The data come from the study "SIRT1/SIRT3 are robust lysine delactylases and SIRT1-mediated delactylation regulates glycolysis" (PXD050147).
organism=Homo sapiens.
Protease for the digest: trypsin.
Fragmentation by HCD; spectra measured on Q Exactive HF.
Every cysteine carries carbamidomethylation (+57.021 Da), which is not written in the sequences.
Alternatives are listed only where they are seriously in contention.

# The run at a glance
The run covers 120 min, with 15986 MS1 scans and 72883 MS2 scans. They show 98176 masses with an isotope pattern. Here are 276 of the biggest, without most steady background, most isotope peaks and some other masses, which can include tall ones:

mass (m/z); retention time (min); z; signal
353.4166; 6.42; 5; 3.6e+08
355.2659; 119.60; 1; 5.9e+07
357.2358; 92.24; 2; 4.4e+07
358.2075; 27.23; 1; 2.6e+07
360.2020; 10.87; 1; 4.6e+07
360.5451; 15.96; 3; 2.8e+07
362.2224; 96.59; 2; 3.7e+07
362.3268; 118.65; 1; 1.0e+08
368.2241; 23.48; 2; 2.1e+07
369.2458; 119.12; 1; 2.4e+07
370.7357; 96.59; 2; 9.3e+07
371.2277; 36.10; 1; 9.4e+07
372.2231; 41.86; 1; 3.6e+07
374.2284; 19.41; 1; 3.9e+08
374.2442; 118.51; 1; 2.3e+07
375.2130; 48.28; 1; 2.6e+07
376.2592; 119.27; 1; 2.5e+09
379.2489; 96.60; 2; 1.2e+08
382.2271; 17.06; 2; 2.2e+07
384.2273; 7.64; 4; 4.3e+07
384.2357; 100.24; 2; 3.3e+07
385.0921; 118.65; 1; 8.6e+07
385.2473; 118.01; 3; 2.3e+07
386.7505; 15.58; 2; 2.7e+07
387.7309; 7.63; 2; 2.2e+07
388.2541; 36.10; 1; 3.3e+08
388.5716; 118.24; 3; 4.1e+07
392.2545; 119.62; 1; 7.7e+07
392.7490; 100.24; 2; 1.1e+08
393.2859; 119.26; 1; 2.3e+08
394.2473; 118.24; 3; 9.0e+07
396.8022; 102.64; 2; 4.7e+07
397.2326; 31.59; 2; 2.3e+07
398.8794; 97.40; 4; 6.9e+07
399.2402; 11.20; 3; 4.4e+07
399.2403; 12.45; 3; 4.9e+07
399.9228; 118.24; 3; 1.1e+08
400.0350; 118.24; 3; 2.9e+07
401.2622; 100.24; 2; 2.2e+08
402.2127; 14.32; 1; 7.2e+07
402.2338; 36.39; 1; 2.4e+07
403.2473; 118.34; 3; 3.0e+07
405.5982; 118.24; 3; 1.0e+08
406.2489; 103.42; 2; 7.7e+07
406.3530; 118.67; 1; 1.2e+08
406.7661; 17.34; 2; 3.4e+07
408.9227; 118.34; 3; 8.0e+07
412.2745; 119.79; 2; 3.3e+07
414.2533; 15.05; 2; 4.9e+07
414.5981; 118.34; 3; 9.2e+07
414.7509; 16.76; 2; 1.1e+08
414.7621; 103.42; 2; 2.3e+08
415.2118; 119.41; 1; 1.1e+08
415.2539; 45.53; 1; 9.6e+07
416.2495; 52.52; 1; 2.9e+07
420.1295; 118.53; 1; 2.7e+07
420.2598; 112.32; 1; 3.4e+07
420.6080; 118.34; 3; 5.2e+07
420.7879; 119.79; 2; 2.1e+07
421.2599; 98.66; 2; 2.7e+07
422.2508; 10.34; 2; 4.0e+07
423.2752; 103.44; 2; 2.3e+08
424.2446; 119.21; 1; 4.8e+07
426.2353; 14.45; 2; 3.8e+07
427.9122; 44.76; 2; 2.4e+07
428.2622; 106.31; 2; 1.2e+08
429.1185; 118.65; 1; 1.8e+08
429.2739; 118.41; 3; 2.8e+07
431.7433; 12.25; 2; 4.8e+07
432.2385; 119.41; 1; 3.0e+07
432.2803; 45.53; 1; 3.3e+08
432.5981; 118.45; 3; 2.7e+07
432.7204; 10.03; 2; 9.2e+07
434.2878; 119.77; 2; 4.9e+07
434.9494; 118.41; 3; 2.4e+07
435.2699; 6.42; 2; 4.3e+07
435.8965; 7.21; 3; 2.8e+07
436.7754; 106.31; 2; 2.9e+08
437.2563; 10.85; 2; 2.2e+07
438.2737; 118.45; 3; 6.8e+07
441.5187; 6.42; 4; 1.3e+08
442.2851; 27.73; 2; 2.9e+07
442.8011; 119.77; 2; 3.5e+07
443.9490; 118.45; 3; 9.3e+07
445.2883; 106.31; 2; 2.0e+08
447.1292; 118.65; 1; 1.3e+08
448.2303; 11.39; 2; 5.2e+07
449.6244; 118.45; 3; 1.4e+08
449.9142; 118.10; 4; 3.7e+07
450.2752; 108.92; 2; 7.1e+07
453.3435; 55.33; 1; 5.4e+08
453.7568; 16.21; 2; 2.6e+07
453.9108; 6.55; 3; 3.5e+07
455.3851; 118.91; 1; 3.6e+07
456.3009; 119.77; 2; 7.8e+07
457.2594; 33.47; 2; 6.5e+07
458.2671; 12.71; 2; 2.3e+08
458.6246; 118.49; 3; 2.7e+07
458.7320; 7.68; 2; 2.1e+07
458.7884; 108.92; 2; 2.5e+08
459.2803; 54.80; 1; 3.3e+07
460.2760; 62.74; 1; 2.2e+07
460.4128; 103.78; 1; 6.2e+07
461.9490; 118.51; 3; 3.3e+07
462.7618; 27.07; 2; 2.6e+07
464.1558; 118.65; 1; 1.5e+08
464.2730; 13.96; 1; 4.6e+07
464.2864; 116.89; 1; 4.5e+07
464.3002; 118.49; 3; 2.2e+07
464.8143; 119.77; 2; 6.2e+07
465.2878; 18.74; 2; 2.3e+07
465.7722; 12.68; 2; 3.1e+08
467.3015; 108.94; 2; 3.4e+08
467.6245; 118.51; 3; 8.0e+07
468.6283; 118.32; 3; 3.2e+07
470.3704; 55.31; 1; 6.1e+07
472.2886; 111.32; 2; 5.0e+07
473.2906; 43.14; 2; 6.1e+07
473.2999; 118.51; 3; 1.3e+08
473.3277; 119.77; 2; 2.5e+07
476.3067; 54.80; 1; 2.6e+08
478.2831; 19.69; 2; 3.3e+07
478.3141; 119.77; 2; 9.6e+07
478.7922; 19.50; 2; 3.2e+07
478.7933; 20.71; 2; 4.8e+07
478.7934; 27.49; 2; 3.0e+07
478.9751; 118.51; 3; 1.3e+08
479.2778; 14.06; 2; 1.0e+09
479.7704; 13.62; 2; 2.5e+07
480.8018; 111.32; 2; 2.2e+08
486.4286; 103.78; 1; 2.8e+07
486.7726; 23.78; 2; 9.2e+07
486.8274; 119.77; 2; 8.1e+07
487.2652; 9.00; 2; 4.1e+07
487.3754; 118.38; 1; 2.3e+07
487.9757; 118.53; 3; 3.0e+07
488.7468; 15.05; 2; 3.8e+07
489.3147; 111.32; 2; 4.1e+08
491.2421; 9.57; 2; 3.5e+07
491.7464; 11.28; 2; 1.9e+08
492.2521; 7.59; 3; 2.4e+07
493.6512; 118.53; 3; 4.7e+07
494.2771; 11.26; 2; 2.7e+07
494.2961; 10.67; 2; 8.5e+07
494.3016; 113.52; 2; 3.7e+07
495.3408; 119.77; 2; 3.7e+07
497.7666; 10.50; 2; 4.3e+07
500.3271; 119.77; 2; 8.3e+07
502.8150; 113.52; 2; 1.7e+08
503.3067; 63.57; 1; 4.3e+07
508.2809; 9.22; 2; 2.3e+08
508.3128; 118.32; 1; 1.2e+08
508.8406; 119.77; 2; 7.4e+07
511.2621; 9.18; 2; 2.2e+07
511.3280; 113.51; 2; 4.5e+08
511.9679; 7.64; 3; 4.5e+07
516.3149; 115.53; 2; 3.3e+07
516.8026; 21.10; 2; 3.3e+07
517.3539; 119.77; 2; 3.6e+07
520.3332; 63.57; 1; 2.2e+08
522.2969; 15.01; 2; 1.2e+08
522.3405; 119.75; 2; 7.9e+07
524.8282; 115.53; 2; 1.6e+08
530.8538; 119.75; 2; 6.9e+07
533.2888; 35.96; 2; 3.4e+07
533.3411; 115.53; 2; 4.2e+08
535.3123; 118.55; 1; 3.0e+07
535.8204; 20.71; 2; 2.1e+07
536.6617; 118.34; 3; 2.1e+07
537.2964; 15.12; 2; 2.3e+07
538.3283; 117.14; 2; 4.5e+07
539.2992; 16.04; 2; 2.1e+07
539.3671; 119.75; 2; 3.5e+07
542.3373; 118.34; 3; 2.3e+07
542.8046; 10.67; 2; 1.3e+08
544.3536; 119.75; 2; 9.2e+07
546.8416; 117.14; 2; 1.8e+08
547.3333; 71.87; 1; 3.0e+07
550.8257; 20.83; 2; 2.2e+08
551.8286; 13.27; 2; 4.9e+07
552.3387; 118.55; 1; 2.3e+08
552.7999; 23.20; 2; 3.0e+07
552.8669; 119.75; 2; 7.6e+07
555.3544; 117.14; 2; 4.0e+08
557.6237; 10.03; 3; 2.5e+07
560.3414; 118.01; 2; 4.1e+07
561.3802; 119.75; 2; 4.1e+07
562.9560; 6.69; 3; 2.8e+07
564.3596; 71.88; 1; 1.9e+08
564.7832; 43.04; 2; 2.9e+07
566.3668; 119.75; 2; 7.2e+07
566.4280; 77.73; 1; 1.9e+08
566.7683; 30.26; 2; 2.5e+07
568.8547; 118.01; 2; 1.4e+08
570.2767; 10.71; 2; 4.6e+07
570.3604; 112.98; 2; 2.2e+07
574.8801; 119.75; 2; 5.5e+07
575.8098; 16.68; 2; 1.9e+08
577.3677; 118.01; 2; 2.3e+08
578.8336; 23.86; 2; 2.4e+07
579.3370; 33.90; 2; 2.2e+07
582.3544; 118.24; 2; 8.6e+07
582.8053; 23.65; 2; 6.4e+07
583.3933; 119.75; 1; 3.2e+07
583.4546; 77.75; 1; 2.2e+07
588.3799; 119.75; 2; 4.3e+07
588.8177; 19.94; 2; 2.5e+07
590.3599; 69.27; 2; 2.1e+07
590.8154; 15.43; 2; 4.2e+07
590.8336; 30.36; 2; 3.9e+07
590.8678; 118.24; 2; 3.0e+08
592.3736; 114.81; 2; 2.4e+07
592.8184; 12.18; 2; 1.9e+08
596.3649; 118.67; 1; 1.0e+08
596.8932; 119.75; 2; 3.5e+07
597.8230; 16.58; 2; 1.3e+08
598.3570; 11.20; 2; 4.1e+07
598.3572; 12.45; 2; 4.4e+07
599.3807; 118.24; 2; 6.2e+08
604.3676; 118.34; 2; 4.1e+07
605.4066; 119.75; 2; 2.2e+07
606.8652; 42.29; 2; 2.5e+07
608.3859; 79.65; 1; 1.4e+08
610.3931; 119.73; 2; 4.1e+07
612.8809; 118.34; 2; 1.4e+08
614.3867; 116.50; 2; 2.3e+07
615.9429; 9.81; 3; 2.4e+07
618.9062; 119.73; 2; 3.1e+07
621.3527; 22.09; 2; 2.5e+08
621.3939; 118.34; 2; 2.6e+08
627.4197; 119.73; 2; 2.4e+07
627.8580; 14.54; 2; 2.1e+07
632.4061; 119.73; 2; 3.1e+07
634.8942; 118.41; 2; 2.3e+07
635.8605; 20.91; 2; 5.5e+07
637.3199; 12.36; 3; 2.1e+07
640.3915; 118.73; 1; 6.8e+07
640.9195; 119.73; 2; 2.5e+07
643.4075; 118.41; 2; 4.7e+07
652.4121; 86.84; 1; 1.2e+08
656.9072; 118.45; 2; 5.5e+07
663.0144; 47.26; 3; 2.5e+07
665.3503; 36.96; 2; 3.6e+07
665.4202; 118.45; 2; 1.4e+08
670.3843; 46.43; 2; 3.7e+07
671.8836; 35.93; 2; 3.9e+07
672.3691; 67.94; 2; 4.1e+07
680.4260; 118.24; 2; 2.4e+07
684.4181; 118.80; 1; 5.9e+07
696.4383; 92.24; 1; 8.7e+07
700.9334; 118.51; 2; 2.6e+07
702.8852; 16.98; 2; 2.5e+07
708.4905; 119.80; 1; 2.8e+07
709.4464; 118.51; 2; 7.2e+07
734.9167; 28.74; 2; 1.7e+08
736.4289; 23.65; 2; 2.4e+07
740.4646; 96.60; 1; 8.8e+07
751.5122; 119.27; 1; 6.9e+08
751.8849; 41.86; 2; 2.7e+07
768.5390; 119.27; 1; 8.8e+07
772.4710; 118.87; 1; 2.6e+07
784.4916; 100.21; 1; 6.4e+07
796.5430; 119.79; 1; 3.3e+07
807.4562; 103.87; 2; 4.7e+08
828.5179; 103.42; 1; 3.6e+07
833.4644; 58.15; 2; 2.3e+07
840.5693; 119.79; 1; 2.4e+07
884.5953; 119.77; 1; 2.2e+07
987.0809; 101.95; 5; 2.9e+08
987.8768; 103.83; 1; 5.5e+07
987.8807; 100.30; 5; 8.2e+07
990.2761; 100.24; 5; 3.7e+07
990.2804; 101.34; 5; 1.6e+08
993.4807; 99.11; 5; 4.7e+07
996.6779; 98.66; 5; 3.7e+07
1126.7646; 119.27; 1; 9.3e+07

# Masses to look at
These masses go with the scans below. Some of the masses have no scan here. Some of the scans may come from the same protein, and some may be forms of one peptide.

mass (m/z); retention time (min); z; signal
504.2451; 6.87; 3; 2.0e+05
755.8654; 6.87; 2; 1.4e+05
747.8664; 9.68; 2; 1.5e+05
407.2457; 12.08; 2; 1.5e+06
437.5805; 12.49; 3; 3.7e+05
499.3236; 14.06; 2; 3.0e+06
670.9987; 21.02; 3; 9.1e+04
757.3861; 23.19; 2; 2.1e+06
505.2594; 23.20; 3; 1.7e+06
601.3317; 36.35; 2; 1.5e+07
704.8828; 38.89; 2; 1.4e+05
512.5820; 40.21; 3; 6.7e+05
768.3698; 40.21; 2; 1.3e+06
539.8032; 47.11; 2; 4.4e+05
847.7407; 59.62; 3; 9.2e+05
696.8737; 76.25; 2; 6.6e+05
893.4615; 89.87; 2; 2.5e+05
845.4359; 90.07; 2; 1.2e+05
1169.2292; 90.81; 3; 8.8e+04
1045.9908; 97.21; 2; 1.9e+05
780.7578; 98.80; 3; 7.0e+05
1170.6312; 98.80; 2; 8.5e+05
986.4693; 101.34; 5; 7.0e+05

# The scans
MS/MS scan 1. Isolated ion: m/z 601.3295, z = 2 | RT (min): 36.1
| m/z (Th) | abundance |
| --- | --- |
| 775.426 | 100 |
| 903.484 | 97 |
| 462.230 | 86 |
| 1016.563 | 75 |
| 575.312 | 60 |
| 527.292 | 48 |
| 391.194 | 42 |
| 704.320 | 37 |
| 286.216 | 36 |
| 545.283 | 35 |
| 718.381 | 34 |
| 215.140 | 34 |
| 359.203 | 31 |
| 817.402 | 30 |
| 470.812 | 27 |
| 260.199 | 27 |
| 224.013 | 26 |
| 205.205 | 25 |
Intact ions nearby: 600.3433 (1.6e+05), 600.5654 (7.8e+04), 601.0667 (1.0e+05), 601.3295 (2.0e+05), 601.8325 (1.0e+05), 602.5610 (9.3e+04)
Peak assignments:
| m/z | ion |
|---|---|
| 775.426 | y6 |
| 903.484 | y7 |
| 462.230 | y4 |
| 1016.563 | y8 |
| 575.312 | y5 |
| 391.194 | y3 |
Proposed sequence: GQLQK[Lactyl]LASER (fair)

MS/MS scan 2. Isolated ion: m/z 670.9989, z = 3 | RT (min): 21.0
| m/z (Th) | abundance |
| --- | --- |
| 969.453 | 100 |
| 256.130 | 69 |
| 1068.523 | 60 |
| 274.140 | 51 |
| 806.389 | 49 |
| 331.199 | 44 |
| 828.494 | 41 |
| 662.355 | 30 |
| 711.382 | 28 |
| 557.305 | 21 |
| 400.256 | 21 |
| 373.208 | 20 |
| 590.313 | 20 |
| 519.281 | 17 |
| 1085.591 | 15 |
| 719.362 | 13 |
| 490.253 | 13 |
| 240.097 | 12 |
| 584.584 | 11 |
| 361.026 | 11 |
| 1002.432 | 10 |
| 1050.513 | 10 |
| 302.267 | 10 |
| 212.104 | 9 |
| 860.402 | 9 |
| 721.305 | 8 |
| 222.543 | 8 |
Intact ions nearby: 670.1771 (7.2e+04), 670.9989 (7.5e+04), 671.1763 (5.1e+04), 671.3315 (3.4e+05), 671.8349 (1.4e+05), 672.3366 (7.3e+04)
Peak assignments:
| m/z | ion |
|---|---|
| 331.199 | y3 |
| 711.382 | b6 |
| 557.305 | b4 |
| 490.253 | b9 2+ |
| 860.402 | y8 |
Proposed sequence: RK[Lactyl]EAPGPNGATEEDGVPSK (speculative)

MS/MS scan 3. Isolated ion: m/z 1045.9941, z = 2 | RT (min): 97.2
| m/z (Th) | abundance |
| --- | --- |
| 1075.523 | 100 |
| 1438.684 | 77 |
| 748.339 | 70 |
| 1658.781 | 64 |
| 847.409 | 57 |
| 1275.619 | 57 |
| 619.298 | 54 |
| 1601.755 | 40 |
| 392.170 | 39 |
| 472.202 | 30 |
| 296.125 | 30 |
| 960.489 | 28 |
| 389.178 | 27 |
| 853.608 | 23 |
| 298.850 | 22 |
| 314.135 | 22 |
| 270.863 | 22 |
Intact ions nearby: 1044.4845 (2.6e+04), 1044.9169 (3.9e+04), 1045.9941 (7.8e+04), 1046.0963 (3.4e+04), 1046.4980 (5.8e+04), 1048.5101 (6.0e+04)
Peak assignments:
| m/z | ion |
|---|---|
| 1075.523 | y9 |
| 1438.684 | y11 |
| 748.339 | y6 |
| 1658.781 | y13 |
| 847.409 | y7 |
| 1275.619 | y10 |
| 619.298 | y5 |
| 1601.755 | y12 |
| 392.170 | y3 |
| 472.202 | b5-H2O |
| 960.489 | y8 |
| 314.135 | b3-H2O |
Proposed sequence: ETTTGYYK[Lactyl]DIVENICGR (fair)

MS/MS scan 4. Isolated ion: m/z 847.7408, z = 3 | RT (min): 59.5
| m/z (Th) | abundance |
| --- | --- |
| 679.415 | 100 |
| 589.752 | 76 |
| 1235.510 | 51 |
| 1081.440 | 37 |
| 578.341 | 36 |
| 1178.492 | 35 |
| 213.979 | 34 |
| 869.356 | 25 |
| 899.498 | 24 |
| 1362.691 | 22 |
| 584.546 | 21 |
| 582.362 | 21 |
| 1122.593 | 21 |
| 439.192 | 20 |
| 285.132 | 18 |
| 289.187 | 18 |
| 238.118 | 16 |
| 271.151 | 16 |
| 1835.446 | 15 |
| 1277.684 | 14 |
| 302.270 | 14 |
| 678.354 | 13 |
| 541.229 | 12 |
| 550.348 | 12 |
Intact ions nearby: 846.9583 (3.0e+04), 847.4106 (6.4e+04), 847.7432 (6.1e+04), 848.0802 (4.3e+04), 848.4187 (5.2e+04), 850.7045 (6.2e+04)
Peak assignments:
| m/z | ion |
|---|---|
| 589.752 | y10 2+ |
| 1235.510 | y11 |
| 1081.440 | y9 |
| 578.341 | b5 |
| 1178.492 | y10 |
| 869.356 | y7 |
| 1362.691 | b13 |
| 271.151 | b2 |
| 541.229 | y9 2+ |
| 550.348 | a5 |
Proposed sequence: NRPPLPAGTNSK[Lactyl]GPPDFSSDEER at M+1 (tentative)

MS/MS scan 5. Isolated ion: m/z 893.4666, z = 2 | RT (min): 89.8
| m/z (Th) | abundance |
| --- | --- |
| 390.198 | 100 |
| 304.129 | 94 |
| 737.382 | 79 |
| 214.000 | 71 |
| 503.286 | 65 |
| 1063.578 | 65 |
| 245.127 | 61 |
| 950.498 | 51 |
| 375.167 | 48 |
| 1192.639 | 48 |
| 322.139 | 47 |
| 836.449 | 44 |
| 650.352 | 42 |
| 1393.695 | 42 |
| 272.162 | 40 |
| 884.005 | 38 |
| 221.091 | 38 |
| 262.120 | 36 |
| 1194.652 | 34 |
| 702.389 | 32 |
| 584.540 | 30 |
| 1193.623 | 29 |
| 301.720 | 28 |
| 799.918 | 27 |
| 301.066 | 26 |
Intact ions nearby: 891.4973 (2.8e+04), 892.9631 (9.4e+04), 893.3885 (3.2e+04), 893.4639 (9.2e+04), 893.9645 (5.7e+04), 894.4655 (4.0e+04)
Peak assignments:
| m/z | ion |
|---|---|
| 390.198 | y3 |
| 304.129 | b3-H2O |
| 737.382 | y6 |
| 503.286 | y4 |
| 1063.578 | y9 |
| 950.498 | y8 |
| 375.167 | b4-H2O |
| 322.139 | b3 |
| 836.449 | y7 |
| 650.352 | y5 |
| 272.162 | AK[Lactyl] internal |
| 221.091 | b2 |
Proposed sequence: GYTAK[Lactyl]ELNVSFINEK at M+1 (good)

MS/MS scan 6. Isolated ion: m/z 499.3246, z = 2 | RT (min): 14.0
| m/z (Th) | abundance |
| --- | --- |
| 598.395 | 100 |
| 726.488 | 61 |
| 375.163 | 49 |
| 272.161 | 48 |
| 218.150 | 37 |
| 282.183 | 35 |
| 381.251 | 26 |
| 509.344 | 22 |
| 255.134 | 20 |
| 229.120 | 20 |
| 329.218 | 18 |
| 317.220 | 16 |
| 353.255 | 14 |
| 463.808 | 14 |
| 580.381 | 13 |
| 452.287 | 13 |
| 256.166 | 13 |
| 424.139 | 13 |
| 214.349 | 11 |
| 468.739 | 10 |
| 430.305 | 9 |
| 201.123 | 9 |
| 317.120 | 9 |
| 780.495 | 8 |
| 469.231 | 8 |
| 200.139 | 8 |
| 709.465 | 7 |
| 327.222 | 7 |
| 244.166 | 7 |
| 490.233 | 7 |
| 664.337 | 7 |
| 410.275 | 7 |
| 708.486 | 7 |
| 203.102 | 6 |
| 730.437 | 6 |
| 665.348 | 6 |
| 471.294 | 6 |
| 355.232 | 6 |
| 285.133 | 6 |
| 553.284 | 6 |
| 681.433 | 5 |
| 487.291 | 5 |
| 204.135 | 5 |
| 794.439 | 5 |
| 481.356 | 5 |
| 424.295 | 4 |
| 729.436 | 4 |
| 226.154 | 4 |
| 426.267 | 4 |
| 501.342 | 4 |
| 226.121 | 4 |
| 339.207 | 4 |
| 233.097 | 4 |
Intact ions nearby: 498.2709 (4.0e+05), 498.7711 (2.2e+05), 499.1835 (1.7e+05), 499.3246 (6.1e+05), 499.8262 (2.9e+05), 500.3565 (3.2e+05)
Peak assignments:
| m/z | ion |
|---|---|
| 598.395 | y6 |
| 726.488 | y7 |
| 272.161 | b2 |
| 218.150 | y2 |
| 282.183 | PAL internal |
| 381.251 | PALV internal |
| 255.134 | b2-NH3 |
| 329.218 | K[Lactyl]K internal |
| 317.220 | y3 |
| 463.808 | y8 2+ |
| 452.287 | PALVA internal |
| 430.305 | y4 |
| 201.123 | y2-NH3 |
| 780.495 | b7 |
| 200.139 | y2-H2O |
| 709.465 | y7-NH3 |
| 244.166 | a2 |
| 410.275 | KPAL internal |
| 355.232 | y7-NH3 2+ |
| 681.433 | b6 |
| 226.154 | KP internal |
| 426.267 | b8 2+ |
| 501.342 | y5 |
Proposed sequence: AK[Lactyl]KPALVAK (fair)

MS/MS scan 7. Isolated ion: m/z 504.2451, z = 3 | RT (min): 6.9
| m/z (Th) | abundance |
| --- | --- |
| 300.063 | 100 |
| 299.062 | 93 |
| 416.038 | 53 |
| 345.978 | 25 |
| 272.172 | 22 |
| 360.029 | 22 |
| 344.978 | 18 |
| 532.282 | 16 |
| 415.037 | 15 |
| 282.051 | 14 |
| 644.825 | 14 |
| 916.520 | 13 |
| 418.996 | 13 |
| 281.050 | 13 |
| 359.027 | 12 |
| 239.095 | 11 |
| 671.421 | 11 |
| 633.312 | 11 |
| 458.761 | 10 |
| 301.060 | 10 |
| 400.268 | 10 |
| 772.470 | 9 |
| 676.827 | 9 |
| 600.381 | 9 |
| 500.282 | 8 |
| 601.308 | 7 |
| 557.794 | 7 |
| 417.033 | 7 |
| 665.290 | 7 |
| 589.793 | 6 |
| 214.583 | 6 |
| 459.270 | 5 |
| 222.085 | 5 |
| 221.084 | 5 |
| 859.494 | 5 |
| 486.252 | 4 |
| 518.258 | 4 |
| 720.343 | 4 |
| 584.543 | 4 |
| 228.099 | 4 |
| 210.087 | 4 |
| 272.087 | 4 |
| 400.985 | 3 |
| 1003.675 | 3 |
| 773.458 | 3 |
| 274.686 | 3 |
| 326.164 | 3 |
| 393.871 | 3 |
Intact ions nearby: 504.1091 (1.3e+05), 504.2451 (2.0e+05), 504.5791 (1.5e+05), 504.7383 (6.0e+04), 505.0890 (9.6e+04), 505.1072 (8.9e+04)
Peak assignments:
| m/z | ion |
|---|---|
| 272.172 | y2 |
| 532.282 | y9 2+ |
| 644.825 | y12-CH4SO 2+ |
| 916.520 | y8 |
| 671.421 | y5 |
| 633.312 | y11 2+ |
| 458.761 | y8 2+ |
| 400.268 | y3 |
| 772.470 | y6 |
| 676.827 | y12 2+ |
| 600.381 | y4 |
| 500.282 | y9-CH4SO 2+ |
| 601.308 | y11-CH4SO 2+ |
| 557.794 | y10-CH4SO 2+ |
| 589.793 | y10 2+ |
| 859.494 | y7 |
| 720.343 | y13 2+ |
| 228.099 | b3-H2O |
Proposed sequence: ASSSDM[Oxidation]GSTAK[Lactyl]KPR (good)

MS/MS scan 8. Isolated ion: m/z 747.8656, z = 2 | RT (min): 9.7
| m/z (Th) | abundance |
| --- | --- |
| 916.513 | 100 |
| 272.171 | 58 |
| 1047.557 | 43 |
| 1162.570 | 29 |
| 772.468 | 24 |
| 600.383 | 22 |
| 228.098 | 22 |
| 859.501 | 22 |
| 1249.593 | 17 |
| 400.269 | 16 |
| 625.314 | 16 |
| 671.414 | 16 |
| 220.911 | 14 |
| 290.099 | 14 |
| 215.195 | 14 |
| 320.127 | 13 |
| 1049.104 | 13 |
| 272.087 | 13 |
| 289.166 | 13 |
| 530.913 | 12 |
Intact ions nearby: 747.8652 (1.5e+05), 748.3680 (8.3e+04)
Against scan 7, this peptide measures about 16.00 Da lighter. Recurring here: scan 7's y2, y3, y4, y5, y6, y7 and y8. Moved by the same mass, divided by the ion's charge: that scan's y11 2+ to 625.314.
Peak assignments:
| m/z | ion |
|---|---|
| 916.513 | y8 |
| 272.171 | y2 |
| 1047.557 | y9 |
| 1162.570 | y10 |
| 772.468 | y6 |
| 600.383 | y4 |
| 228.098 | b3-H2O |
| 859.501 | y7 |
| 400.269 | y3 |
| 625.314 | y11 2+ |
| 671.414 | y5 |
| 290.099 | SSD internal |
| 272.087 | SSD-H2O internal |
Proposed sequence: ASSSDMGSTAK[Lactyl]KPR (fair); else ASSSDMGSTAKK[Lactyl]PR (speculative)

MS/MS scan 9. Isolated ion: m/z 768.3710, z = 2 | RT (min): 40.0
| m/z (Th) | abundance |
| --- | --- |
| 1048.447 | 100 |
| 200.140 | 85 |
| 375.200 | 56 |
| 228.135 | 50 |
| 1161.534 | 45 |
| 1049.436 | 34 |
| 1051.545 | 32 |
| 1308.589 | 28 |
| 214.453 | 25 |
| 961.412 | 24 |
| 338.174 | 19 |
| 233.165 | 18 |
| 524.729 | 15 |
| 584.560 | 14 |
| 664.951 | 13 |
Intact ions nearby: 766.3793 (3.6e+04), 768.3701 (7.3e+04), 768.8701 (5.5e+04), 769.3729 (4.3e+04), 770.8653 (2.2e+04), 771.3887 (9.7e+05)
Peak assignments:
| m/z | ion |
|---|---|
| 1048.447 | y8 |
| 200.140 | a2 |
| 375.200 | b3 |
| 228.135 | b2 |
| 1161.534 | y9 |
| 1308.589 | y10 |
| 961.412 | y7 |
| 524.729 | y8 2+ |
Proposed sequence: NLFISCK[Lactyl]SSHDR (tentative)

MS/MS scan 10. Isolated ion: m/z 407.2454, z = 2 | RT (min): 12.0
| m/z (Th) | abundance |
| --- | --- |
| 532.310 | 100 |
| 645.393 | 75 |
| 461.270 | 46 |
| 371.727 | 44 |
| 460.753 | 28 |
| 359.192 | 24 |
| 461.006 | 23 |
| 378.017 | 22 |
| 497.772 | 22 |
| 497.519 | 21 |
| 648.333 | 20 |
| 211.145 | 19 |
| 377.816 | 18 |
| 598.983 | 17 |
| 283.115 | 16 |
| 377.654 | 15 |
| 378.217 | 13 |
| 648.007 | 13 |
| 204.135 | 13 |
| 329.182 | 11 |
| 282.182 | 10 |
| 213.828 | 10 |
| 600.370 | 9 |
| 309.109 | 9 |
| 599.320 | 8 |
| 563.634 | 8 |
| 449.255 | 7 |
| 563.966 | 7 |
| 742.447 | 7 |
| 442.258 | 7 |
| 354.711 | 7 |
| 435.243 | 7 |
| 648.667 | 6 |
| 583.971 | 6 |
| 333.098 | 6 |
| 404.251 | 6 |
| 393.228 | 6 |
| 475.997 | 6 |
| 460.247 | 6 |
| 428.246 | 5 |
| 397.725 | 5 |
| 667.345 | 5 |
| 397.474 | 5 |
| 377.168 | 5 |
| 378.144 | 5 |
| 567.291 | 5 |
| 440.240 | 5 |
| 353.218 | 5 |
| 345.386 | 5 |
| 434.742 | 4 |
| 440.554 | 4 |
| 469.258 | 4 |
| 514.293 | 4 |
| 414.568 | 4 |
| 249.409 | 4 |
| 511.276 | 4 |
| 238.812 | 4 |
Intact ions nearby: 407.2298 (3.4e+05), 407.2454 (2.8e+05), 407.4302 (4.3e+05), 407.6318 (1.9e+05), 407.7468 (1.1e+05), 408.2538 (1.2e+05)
Peak assignments:
| m/z | ion |
|---|---|
| 532.310 | y5 |
| 645.393 | y6 |
| 461.270 | y4 |
| 371.727 | y7 2+ |
| 204.135 | y2 |
| 329.182 | AGK[Lactyl] internal |
| 282.182 | b3 |
| 742.447 | y7 |
| 404.251 | y3 |
| 353.218 | b4 |
Proposed sequence: APLAGK[Lactyl]GK (good)

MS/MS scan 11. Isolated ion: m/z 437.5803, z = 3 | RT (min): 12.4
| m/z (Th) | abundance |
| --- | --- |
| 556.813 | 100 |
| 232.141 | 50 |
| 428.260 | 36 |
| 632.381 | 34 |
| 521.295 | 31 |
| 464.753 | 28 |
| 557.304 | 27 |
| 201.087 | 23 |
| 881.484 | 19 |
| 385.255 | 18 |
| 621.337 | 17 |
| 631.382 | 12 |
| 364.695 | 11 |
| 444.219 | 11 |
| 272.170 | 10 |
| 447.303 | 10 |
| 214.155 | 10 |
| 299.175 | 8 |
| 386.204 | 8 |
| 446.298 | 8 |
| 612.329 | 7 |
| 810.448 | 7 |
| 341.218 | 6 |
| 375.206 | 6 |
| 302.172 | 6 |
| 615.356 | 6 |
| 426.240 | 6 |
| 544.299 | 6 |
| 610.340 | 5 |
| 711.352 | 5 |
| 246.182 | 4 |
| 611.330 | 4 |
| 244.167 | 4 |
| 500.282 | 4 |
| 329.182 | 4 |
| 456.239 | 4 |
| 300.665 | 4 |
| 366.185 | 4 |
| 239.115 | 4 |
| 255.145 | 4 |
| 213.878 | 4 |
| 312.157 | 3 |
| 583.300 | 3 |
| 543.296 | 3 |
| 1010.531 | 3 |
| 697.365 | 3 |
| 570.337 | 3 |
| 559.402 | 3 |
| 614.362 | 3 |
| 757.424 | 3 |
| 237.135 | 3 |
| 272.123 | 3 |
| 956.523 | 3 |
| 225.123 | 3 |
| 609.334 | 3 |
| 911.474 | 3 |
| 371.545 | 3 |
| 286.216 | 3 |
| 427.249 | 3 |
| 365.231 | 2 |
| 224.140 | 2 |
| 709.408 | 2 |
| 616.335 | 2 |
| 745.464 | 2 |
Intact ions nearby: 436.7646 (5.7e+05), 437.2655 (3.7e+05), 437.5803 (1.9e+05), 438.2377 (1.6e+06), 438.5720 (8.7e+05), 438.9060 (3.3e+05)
Peak assignments:
| m/z | ion |
|---|---|
| 557.304 | y5 |
| 385.255 | y3 |
| 272.170 | y2 |
| 810.448 | b7 |
| 500.282 | y4 |
| 255.145 | y2-NH3 |
| 757.424 | y6 |
| 365.231 | b3 |
Proposed sequence: KVHTSK[Lactyl]GDLPR at M+1 (tentative)

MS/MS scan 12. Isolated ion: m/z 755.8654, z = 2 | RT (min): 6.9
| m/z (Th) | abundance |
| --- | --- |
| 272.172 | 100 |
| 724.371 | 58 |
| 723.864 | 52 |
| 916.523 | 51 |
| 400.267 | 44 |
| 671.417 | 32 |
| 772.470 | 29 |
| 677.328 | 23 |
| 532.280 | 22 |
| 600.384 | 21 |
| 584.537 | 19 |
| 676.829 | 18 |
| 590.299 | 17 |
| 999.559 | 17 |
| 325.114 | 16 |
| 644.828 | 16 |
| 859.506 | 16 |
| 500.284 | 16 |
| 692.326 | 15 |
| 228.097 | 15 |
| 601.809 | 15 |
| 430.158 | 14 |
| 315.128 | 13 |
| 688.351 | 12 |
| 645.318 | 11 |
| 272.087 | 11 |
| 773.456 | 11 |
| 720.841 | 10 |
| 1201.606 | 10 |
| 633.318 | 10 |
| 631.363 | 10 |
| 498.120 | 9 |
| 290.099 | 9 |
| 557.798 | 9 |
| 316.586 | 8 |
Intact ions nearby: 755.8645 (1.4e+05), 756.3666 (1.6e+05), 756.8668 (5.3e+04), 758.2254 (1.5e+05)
Same neutral mass as scan 7, at another charge and at about the same time. Shared peaks include that scan's y4, y5, y6, y7, y8, y9 2+, y11 2+ and y12 2+.
Peak assignments:
| m/z | ion |
|---|---|
| 272.172 | y2 |
| 724.371 | parent-CH4SO 2+ iso1 |
| 723.864 | parent-CH4SO 2+ |
| 916.523 | y8 |
| 400.267 | y3 |
| 671.417 | y5 |
| 772.470 | y6 |
| 677.328 | y12 2+ iso1 |
| 532.280 | y9 2+ |
| 600.384 | y4 |
| 676.829 | y12 2+ |
| 999.559 | y9-CH4SO |
| 644.828 | y12-CH4SO 2+ |
| 859.506 | y7 |
| 500.284 | y9-CH4SO 2+ |
| 228.097 | b3-H2O |
| 430.158 | b5-H2O |
| 315.128 | b4-H2O |
| 272.087 | SSD-H2O internal |
| 633.318 | y11 2+ |
| 290.099 | SSD internal |
Proposed sequence: ASSSDM[Oxidation]GSTAK[Lactyl]KPR (fair); else ASSSDM[Oxidation]GSTAKK[Lactyl]PR (speculative)

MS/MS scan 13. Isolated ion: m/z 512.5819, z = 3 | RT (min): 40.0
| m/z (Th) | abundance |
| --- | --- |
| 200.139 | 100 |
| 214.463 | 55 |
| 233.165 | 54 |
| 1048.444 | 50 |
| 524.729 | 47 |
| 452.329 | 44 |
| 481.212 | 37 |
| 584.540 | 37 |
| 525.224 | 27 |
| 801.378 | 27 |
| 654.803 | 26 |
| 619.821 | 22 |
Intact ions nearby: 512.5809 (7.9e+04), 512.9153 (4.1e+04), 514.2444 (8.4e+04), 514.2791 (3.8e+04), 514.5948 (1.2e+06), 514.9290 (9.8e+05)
Peak assignments:
| m/z | ion |
|---|---|
| 200.139 | a2 |
| 1048.444 | y8 |
| 524.729 | y8 2+ |
| 481.212 | y7 2+ |
| 801.378 | y6 |
| 654.803 | y10 2+ |
Proposed sequence: NLFISCK[Lactyl]SSHDR (tentative)

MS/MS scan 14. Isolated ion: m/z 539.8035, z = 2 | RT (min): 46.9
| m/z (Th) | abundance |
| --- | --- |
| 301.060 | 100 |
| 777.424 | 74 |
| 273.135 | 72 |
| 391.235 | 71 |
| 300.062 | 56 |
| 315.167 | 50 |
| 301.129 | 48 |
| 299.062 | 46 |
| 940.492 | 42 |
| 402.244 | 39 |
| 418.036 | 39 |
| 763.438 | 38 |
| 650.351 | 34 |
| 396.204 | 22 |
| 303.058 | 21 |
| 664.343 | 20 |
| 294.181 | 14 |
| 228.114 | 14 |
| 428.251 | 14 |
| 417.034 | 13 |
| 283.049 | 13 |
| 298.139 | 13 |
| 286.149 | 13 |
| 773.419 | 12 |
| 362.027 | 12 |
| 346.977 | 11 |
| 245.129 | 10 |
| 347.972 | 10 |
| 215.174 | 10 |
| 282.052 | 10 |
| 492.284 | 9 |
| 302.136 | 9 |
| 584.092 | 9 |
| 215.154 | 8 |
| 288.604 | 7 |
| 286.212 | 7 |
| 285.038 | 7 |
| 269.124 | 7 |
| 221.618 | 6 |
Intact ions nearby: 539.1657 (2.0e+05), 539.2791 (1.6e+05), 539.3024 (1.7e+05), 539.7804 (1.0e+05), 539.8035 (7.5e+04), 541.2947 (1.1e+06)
Peak assignments:
| m/z | ion |
|---|---|
| 391.235 | y3 |
| 315.167 | b2 |
| 763.438 | y7 |
| 650.351 | y6 |
| 294.181 | y2 |
| 428.251 | b3 |
| 298.139 | b2-NH3 |
| 492.284 | y4 |
Proposed sequence: NK[Lactyl]LASTPFK at M+1 (good)

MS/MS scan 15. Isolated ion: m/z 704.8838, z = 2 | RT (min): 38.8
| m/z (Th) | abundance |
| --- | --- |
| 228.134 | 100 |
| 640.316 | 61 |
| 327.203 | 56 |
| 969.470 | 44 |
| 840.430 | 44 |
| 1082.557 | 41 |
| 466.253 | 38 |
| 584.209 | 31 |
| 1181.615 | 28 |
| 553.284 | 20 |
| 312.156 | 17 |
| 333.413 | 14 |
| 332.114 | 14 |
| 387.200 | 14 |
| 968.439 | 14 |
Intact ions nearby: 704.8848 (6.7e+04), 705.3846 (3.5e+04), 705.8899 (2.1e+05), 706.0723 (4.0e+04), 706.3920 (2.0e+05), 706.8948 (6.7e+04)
Peak assignments:
| m/z | ion |
|---|---|
| 228.134 | b2 |
| 640.316 | y6 |
| 327.203 | b3 |
| 969.470 | y8 |
| 840.430 | y7 |
| 1082.557 | y9 |
| 466.253 | y4 |
| 1181.615 | y10 |
| 553.284 | y5 |
Proposed sequence: LNVLEK[Lactyl]SSPGHR (fair)

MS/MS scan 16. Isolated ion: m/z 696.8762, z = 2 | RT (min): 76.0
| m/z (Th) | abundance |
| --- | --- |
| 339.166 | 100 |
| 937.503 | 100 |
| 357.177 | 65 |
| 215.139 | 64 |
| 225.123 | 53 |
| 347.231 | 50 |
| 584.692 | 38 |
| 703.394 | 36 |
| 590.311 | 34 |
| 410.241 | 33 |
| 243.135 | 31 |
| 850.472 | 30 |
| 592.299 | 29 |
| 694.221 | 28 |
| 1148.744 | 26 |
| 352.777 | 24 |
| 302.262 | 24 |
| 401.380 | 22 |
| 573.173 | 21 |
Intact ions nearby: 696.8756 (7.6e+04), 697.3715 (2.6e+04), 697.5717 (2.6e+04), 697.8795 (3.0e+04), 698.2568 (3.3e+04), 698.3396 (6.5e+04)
Peak assignments:
| m/z | ion |
|---|---|
| 339.166 | b3-H2O |
| 937.503 | y7 |
| 357.177 | b3 |
| 215.139 | a2 |
| 225.123 | b2-H2O |
| 347.231 | y2 |
| 703.394 | y5 |
| 590.311 | y4 |
| 243.135 | b2 |
| 850.472 | y6 |
Proposed sequence: ELNVSFINEK[Lactyl]K (fair)

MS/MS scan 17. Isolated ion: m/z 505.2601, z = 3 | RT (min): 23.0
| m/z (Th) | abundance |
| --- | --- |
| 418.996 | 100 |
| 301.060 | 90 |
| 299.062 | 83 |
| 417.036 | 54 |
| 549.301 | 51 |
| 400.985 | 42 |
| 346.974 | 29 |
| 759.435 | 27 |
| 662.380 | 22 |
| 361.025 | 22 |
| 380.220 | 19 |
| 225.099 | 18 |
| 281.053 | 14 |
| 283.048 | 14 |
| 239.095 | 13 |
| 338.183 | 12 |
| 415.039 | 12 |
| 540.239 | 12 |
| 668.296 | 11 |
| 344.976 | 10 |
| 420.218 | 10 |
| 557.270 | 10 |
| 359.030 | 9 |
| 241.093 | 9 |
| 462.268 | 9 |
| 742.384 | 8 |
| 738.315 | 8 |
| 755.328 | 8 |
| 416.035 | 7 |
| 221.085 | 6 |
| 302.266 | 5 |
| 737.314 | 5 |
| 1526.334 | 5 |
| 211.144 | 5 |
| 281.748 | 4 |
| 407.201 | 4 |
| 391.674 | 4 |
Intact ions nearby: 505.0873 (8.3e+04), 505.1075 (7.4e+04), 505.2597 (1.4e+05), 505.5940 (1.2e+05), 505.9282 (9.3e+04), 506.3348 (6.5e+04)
Peak assignments:
| m/z | ion |
|---|---|
| 549.301 | y4 |
| 759.435 | y6 |
| 662.380 | y5 |
| 380.220 | y6 2+ |
| 225.099 | b2 |
| 338.183 | b3 |
| 540.239 | b5 |
| 668.296 | b6 |
| 462.268 | y3 |
| 738.315 | b7-NH3 |
| 755.328 | b7 |
| 737.314 | b7-H2O |
| 407.201 | b4-H2O |
Proposed sequence: SHISDQSPLSSK[Lactyl]R (fair)

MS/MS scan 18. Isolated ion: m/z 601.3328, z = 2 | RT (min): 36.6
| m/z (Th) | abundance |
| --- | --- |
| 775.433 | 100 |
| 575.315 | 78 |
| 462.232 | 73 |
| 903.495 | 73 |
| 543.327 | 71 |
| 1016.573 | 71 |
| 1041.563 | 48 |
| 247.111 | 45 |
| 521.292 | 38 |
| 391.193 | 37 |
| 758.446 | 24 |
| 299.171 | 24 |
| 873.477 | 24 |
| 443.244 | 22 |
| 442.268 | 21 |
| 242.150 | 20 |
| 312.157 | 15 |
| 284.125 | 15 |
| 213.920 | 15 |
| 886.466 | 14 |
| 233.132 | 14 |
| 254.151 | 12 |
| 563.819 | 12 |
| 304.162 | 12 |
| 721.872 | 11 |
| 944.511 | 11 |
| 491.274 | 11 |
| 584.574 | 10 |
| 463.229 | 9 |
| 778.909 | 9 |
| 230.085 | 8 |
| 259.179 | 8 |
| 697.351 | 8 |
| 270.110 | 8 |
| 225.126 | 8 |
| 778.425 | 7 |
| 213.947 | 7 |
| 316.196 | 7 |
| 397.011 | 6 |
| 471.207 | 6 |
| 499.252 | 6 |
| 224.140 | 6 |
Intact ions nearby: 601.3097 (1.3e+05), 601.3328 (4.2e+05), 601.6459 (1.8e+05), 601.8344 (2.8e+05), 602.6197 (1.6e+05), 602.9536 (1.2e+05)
Peak assignments:
| m/z | ion |
|---|---|
| 775.433 | y6 |
| 575.315 | y5 |
| 462.232 | y4 |
| 903.495 | y7 |
| 1016.573 | y8 |
| 391.193 | y3 |
| 299.171 | b3 |
| 443.244 | y7-H2O 2+ |
| 442.268 | LQK[Lactyl] internal |
| 242.150 | QL internal |
| 886.466 | y7-NH3 |
| 563.819 | y9-H2O 2+ |
| 304.162 | y2 |
Proposed sequence: GQLQK[Lactyl]LASER (fair)

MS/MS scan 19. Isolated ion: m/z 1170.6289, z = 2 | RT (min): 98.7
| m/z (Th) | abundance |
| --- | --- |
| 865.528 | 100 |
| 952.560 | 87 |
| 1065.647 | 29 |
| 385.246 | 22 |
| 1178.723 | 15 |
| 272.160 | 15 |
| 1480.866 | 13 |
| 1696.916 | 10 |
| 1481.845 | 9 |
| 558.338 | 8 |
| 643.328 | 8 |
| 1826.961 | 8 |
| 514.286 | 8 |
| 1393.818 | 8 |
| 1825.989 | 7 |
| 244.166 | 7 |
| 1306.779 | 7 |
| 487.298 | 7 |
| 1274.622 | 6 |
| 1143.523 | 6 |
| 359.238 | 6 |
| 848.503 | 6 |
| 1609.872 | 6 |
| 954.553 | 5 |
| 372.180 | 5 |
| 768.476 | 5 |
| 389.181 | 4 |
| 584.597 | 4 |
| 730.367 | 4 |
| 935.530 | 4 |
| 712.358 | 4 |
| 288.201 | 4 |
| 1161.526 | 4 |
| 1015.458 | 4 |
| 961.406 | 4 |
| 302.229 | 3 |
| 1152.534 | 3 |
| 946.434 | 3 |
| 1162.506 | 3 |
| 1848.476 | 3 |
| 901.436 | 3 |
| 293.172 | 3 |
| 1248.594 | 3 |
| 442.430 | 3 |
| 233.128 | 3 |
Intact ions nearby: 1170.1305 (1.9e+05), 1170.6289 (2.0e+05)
Peak assignments:
| m/z | ion |
|---|---|
| 865.528 | y8 |
| 952.560 | y9 |
| 1065.647 | y10 |
| 385.246 | b3 |
| 1178.723 | y11 |
| 272.160 | b2 |
| 1480.866 | y14 |
| 1696.916 | y16 |
| 558.338 | y5 |
| 643.328 | b5 |
| 514.286 | b4 |
| 1393.818 | y13 |
| 1825.989 | y17 |
| 244.166 | a2 |
| 1306.779 | y12 |
| 487.298 | y4 |
| 1274.622 | b11 |
| 1143.523 | b10-H2O |
| 359.238 | y3 |
| 848.503 | y8-NH3 |
| 1609.872 | y15 |
| 768.476 | y7 |
| 730.367 | b6 |
| 935.530 | y9-NH3 |
| 712.358 | b6-H2O |
| 288.201 | y2 |
| 1161.526 | b10 |
| 1015.458 | b9-H2O |
| 946.434 | b8 |
Proposed sequence: K[Lactyl]ALEESESSQLISPPLAQAIR at M+1 (good)

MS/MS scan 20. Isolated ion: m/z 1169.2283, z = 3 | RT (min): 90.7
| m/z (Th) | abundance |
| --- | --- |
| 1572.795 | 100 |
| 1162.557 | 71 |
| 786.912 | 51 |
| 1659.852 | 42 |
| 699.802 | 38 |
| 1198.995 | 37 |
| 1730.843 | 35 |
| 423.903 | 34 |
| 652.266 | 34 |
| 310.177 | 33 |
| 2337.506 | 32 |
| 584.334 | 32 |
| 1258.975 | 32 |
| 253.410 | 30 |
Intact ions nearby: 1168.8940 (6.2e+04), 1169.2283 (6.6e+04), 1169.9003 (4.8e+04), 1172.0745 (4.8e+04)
Peak assignments:
| m/z | ion |
|---|---|
| 1162.557 | y9 |
| 786.912 | y13 2+ |
| 1659.852 | y14 |
| 699.802 | b14-H2O 2+ |
| 652.266 | b13 2+ |
| 310.177 | y2 |
Proposed sequence: SSSSSSQPEHSAMLVSTAASPSLIK[Lactyl]ETTTGYYK at M+1 (tentative)

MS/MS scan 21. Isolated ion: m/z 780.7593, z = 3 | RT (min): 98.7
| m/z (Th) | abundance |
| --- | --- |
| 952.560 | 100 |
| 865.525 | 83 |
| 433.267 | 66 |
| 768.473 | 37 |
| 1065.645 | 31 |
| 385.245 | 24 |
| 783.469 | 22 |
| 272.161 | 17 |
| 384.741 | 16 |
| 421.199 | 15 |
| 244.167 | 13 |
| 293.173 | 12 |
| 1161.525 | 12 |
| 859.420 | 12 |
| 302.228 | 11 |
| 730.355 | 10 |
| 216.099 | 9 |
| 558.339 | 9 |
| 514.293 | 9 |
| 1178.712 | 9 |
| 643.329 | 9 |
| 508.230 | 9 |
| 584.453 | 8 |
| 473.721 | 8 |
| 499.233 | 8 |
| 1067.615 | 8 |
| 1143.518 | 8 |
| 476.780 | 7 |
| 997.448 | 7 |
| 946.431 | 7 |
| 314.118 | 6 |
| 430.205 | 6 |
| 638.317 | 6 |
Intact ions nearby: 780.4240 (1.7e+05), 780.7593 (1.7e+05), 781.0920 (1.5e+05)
Peak assignments:
| m/z | ion |
|---|---|
| 952.560 | y9 |
| 865.525 | y8 |
| 433.267 | y8 2+ |
| 768.473 | y7 |
| 1065.645 | y10 |
| 385.245 | b3 |
| 272.161 | b2 |
| 384.741 | y7 2+ |
| 421.199 | b7-H2O 2+ |
| 244.167 | a2 |
| 1161.525 | b10 |
| 730.355 | b6 |
| 216.099 | SQ internal |
| 558.339 | y5 |
| 514.293 | b4 |
| 1178.712 | y11 |
| 643.329 | b5 |
| 508.230 | b9-H2O 2+ |
| 473.721 | b8 2+ |
| 1143.518 | b10-H2O |
| 476.780 | y9 2+ |
| 946.431 | b8 |
| 430.205 | b7 2+ |
Proposed sequence: K[Lactyl]ALEESESSQLISPPLAQAIR at M+1 (good)

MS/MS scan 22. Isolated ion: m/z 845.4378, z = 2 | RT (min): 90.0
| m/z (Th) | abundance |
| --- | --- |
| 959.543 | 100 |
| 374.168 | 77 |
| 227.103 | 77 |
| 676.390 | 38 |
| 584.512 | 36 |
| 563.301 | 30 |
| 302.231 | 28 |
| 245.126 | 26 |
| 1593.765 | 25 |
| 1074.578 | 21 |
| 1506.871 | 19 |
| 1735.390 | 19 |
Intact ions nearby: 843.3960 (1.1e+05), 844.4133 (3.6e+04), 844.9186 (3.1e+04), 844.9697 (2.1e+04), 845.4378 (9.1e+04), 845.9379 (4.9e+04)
Peak assignments:
| m/z | ion |
|---|---|
| 959.543 | y8 |
| 374.168 | b3 |
| 227.103 | b2 |
| 676.390 | y5 |
| 563.301 | y4 |
| 1074.578 | y9 |
Proposed sequence: PEFLEDPSVLTK[Lactyl]DK (speculative)

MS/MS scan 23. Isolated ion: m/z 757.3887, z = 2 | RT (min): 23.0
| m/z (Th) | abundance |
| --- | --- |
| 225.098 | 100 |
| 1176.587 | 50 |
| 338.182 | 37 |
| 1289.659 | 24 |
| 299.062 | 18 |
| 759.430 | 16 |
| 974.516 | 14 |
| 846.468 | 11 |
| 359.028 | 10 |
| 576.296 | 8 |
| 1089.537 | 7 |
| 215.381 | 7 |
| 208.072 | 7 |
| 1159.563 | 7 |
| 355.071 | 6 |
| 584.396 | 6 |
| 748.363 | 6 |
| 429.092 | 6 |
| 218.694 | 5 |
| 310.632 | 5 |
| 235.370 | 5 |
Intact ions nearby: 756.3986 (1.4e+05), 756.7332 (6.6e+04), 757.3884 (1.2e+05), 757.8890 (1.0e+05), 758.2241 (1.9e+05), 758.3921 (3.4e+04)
Peak assignments:
| m/z | ion |
|---|---|
| 225.098 | b2 |
| 1176.587 | y10 |
| 338.182 | b3 |
| 1289.659 | y11 |
| 759.430 | y6 |
| 974.516 | y8 |
| 846.468 | y7 |
| 1089.537 | y9 |
| 1159.563 | y10-NH3 |
Proposed sequence: SHISDQSPLSSK[Lactyl]R (tentative)

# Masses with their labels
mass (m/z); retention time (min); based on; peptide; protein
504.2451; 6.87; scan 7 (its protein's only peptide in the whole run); ASSSDM[Oxidation]GSTAK[Lactyl]KPR; TOP3A (rests on one peptide)
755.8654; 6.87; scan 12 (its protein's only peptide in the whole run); ASSSDM[Oxidation]GSTAK[Lactyl]KPR (site uncertain); TOP3A (rests on one peptide)
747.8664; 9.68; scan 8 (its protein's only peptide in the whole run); ASSSDMGSTAK[Lactyl]KPR (site uncertain); TOP3A (rests on one peptide)
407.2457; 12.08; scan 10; APLAGK[Lactyl]GK; RSL24D1
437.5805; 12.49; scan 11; KVHTSK[Lactyl]GDLPR at M+1 (only a guess); TMPO, if the peptide is right
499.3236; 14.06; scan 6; AK[Lactyl]KPALVAK (uncertain); EEF1D (or a close relative), if the peptide is right
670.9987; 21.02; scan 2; RK[Lactyl]EAPGPNGATEEDGVPSK (only a guess); PCYT1A, if the peptide is right
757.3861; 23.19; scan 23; SHISDQSPLSSK[Lactyl]R (uncertain); TMPO, if the peptide is right
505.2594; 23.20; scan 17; SHISDQSPLSSK[Lactyl]R (uncertain); TMPO, if the peptide is right
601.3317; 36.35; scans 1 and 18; GQLQK[Lactyl]LASER (uncertain); TMPO, if the peptide is right
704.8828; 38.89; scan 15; LNVLEK[Lactyl]SSPGHR (uncertain); EEF1D, if the peptide is right
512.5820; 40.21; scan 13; NLFISCK[Lactyl]SSHDR (only a guess); TMPO, if the peptide is right
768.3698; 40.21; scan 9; NLFISCK[Lactyl]SSHDR (only a guess); TMPO, if the peptide is right
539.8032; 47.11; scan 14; NK[Lactyl]LASTPFK at M+1; TMPO
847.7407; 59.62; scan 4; NRPPLPAGTNSK[Lactyl]GPPDFSSDEER at M+1 (only a guess); TMPO, if the peptide is right
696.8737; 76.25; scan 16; ELNVSFINEK[Lactyl]K (uncertain); PCYT1A, if the peptide is right
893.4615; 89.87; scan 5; GYTAK[Lactyl]ELNVSFINEK at M+1; PCYT1A (or a close relative)
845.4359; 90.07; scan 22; PEFLEDPSVLTK[Lactyl]DK (only a guess); TMPO, if the peptide is right
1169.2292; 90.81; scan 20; SSSSSSQPEHSAMLVSTAASPSLIK[Lactyl]ETTTGYYK at M+1 (only a guess); TMPO, if the peptide is right
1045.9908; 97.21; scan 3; ETTTGYYK[Lactyl]DIVENICGR (uncertain); TMPO, if the peptide is right
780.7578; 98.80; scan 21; K[Lactyl]ALEESESSQLISPPLAQAIR at M+1; TMPO
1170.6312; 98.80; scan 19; K[Lactyl]ALEESESSQLISPPLAQAIR at M+1; TMPO
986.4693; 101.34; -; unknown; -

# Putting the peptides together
- Scans 14, 19 and 21: 2 peptides of Lamina-associated polypeptide 2, isoform alpha (TMPO, P42166). These scans cover residues 358-378 and 666-674 of its 694 residues. Scans 1, 3, 4, 9, 11, 13, 17, 18, 20, 22 and 23 may belong here too.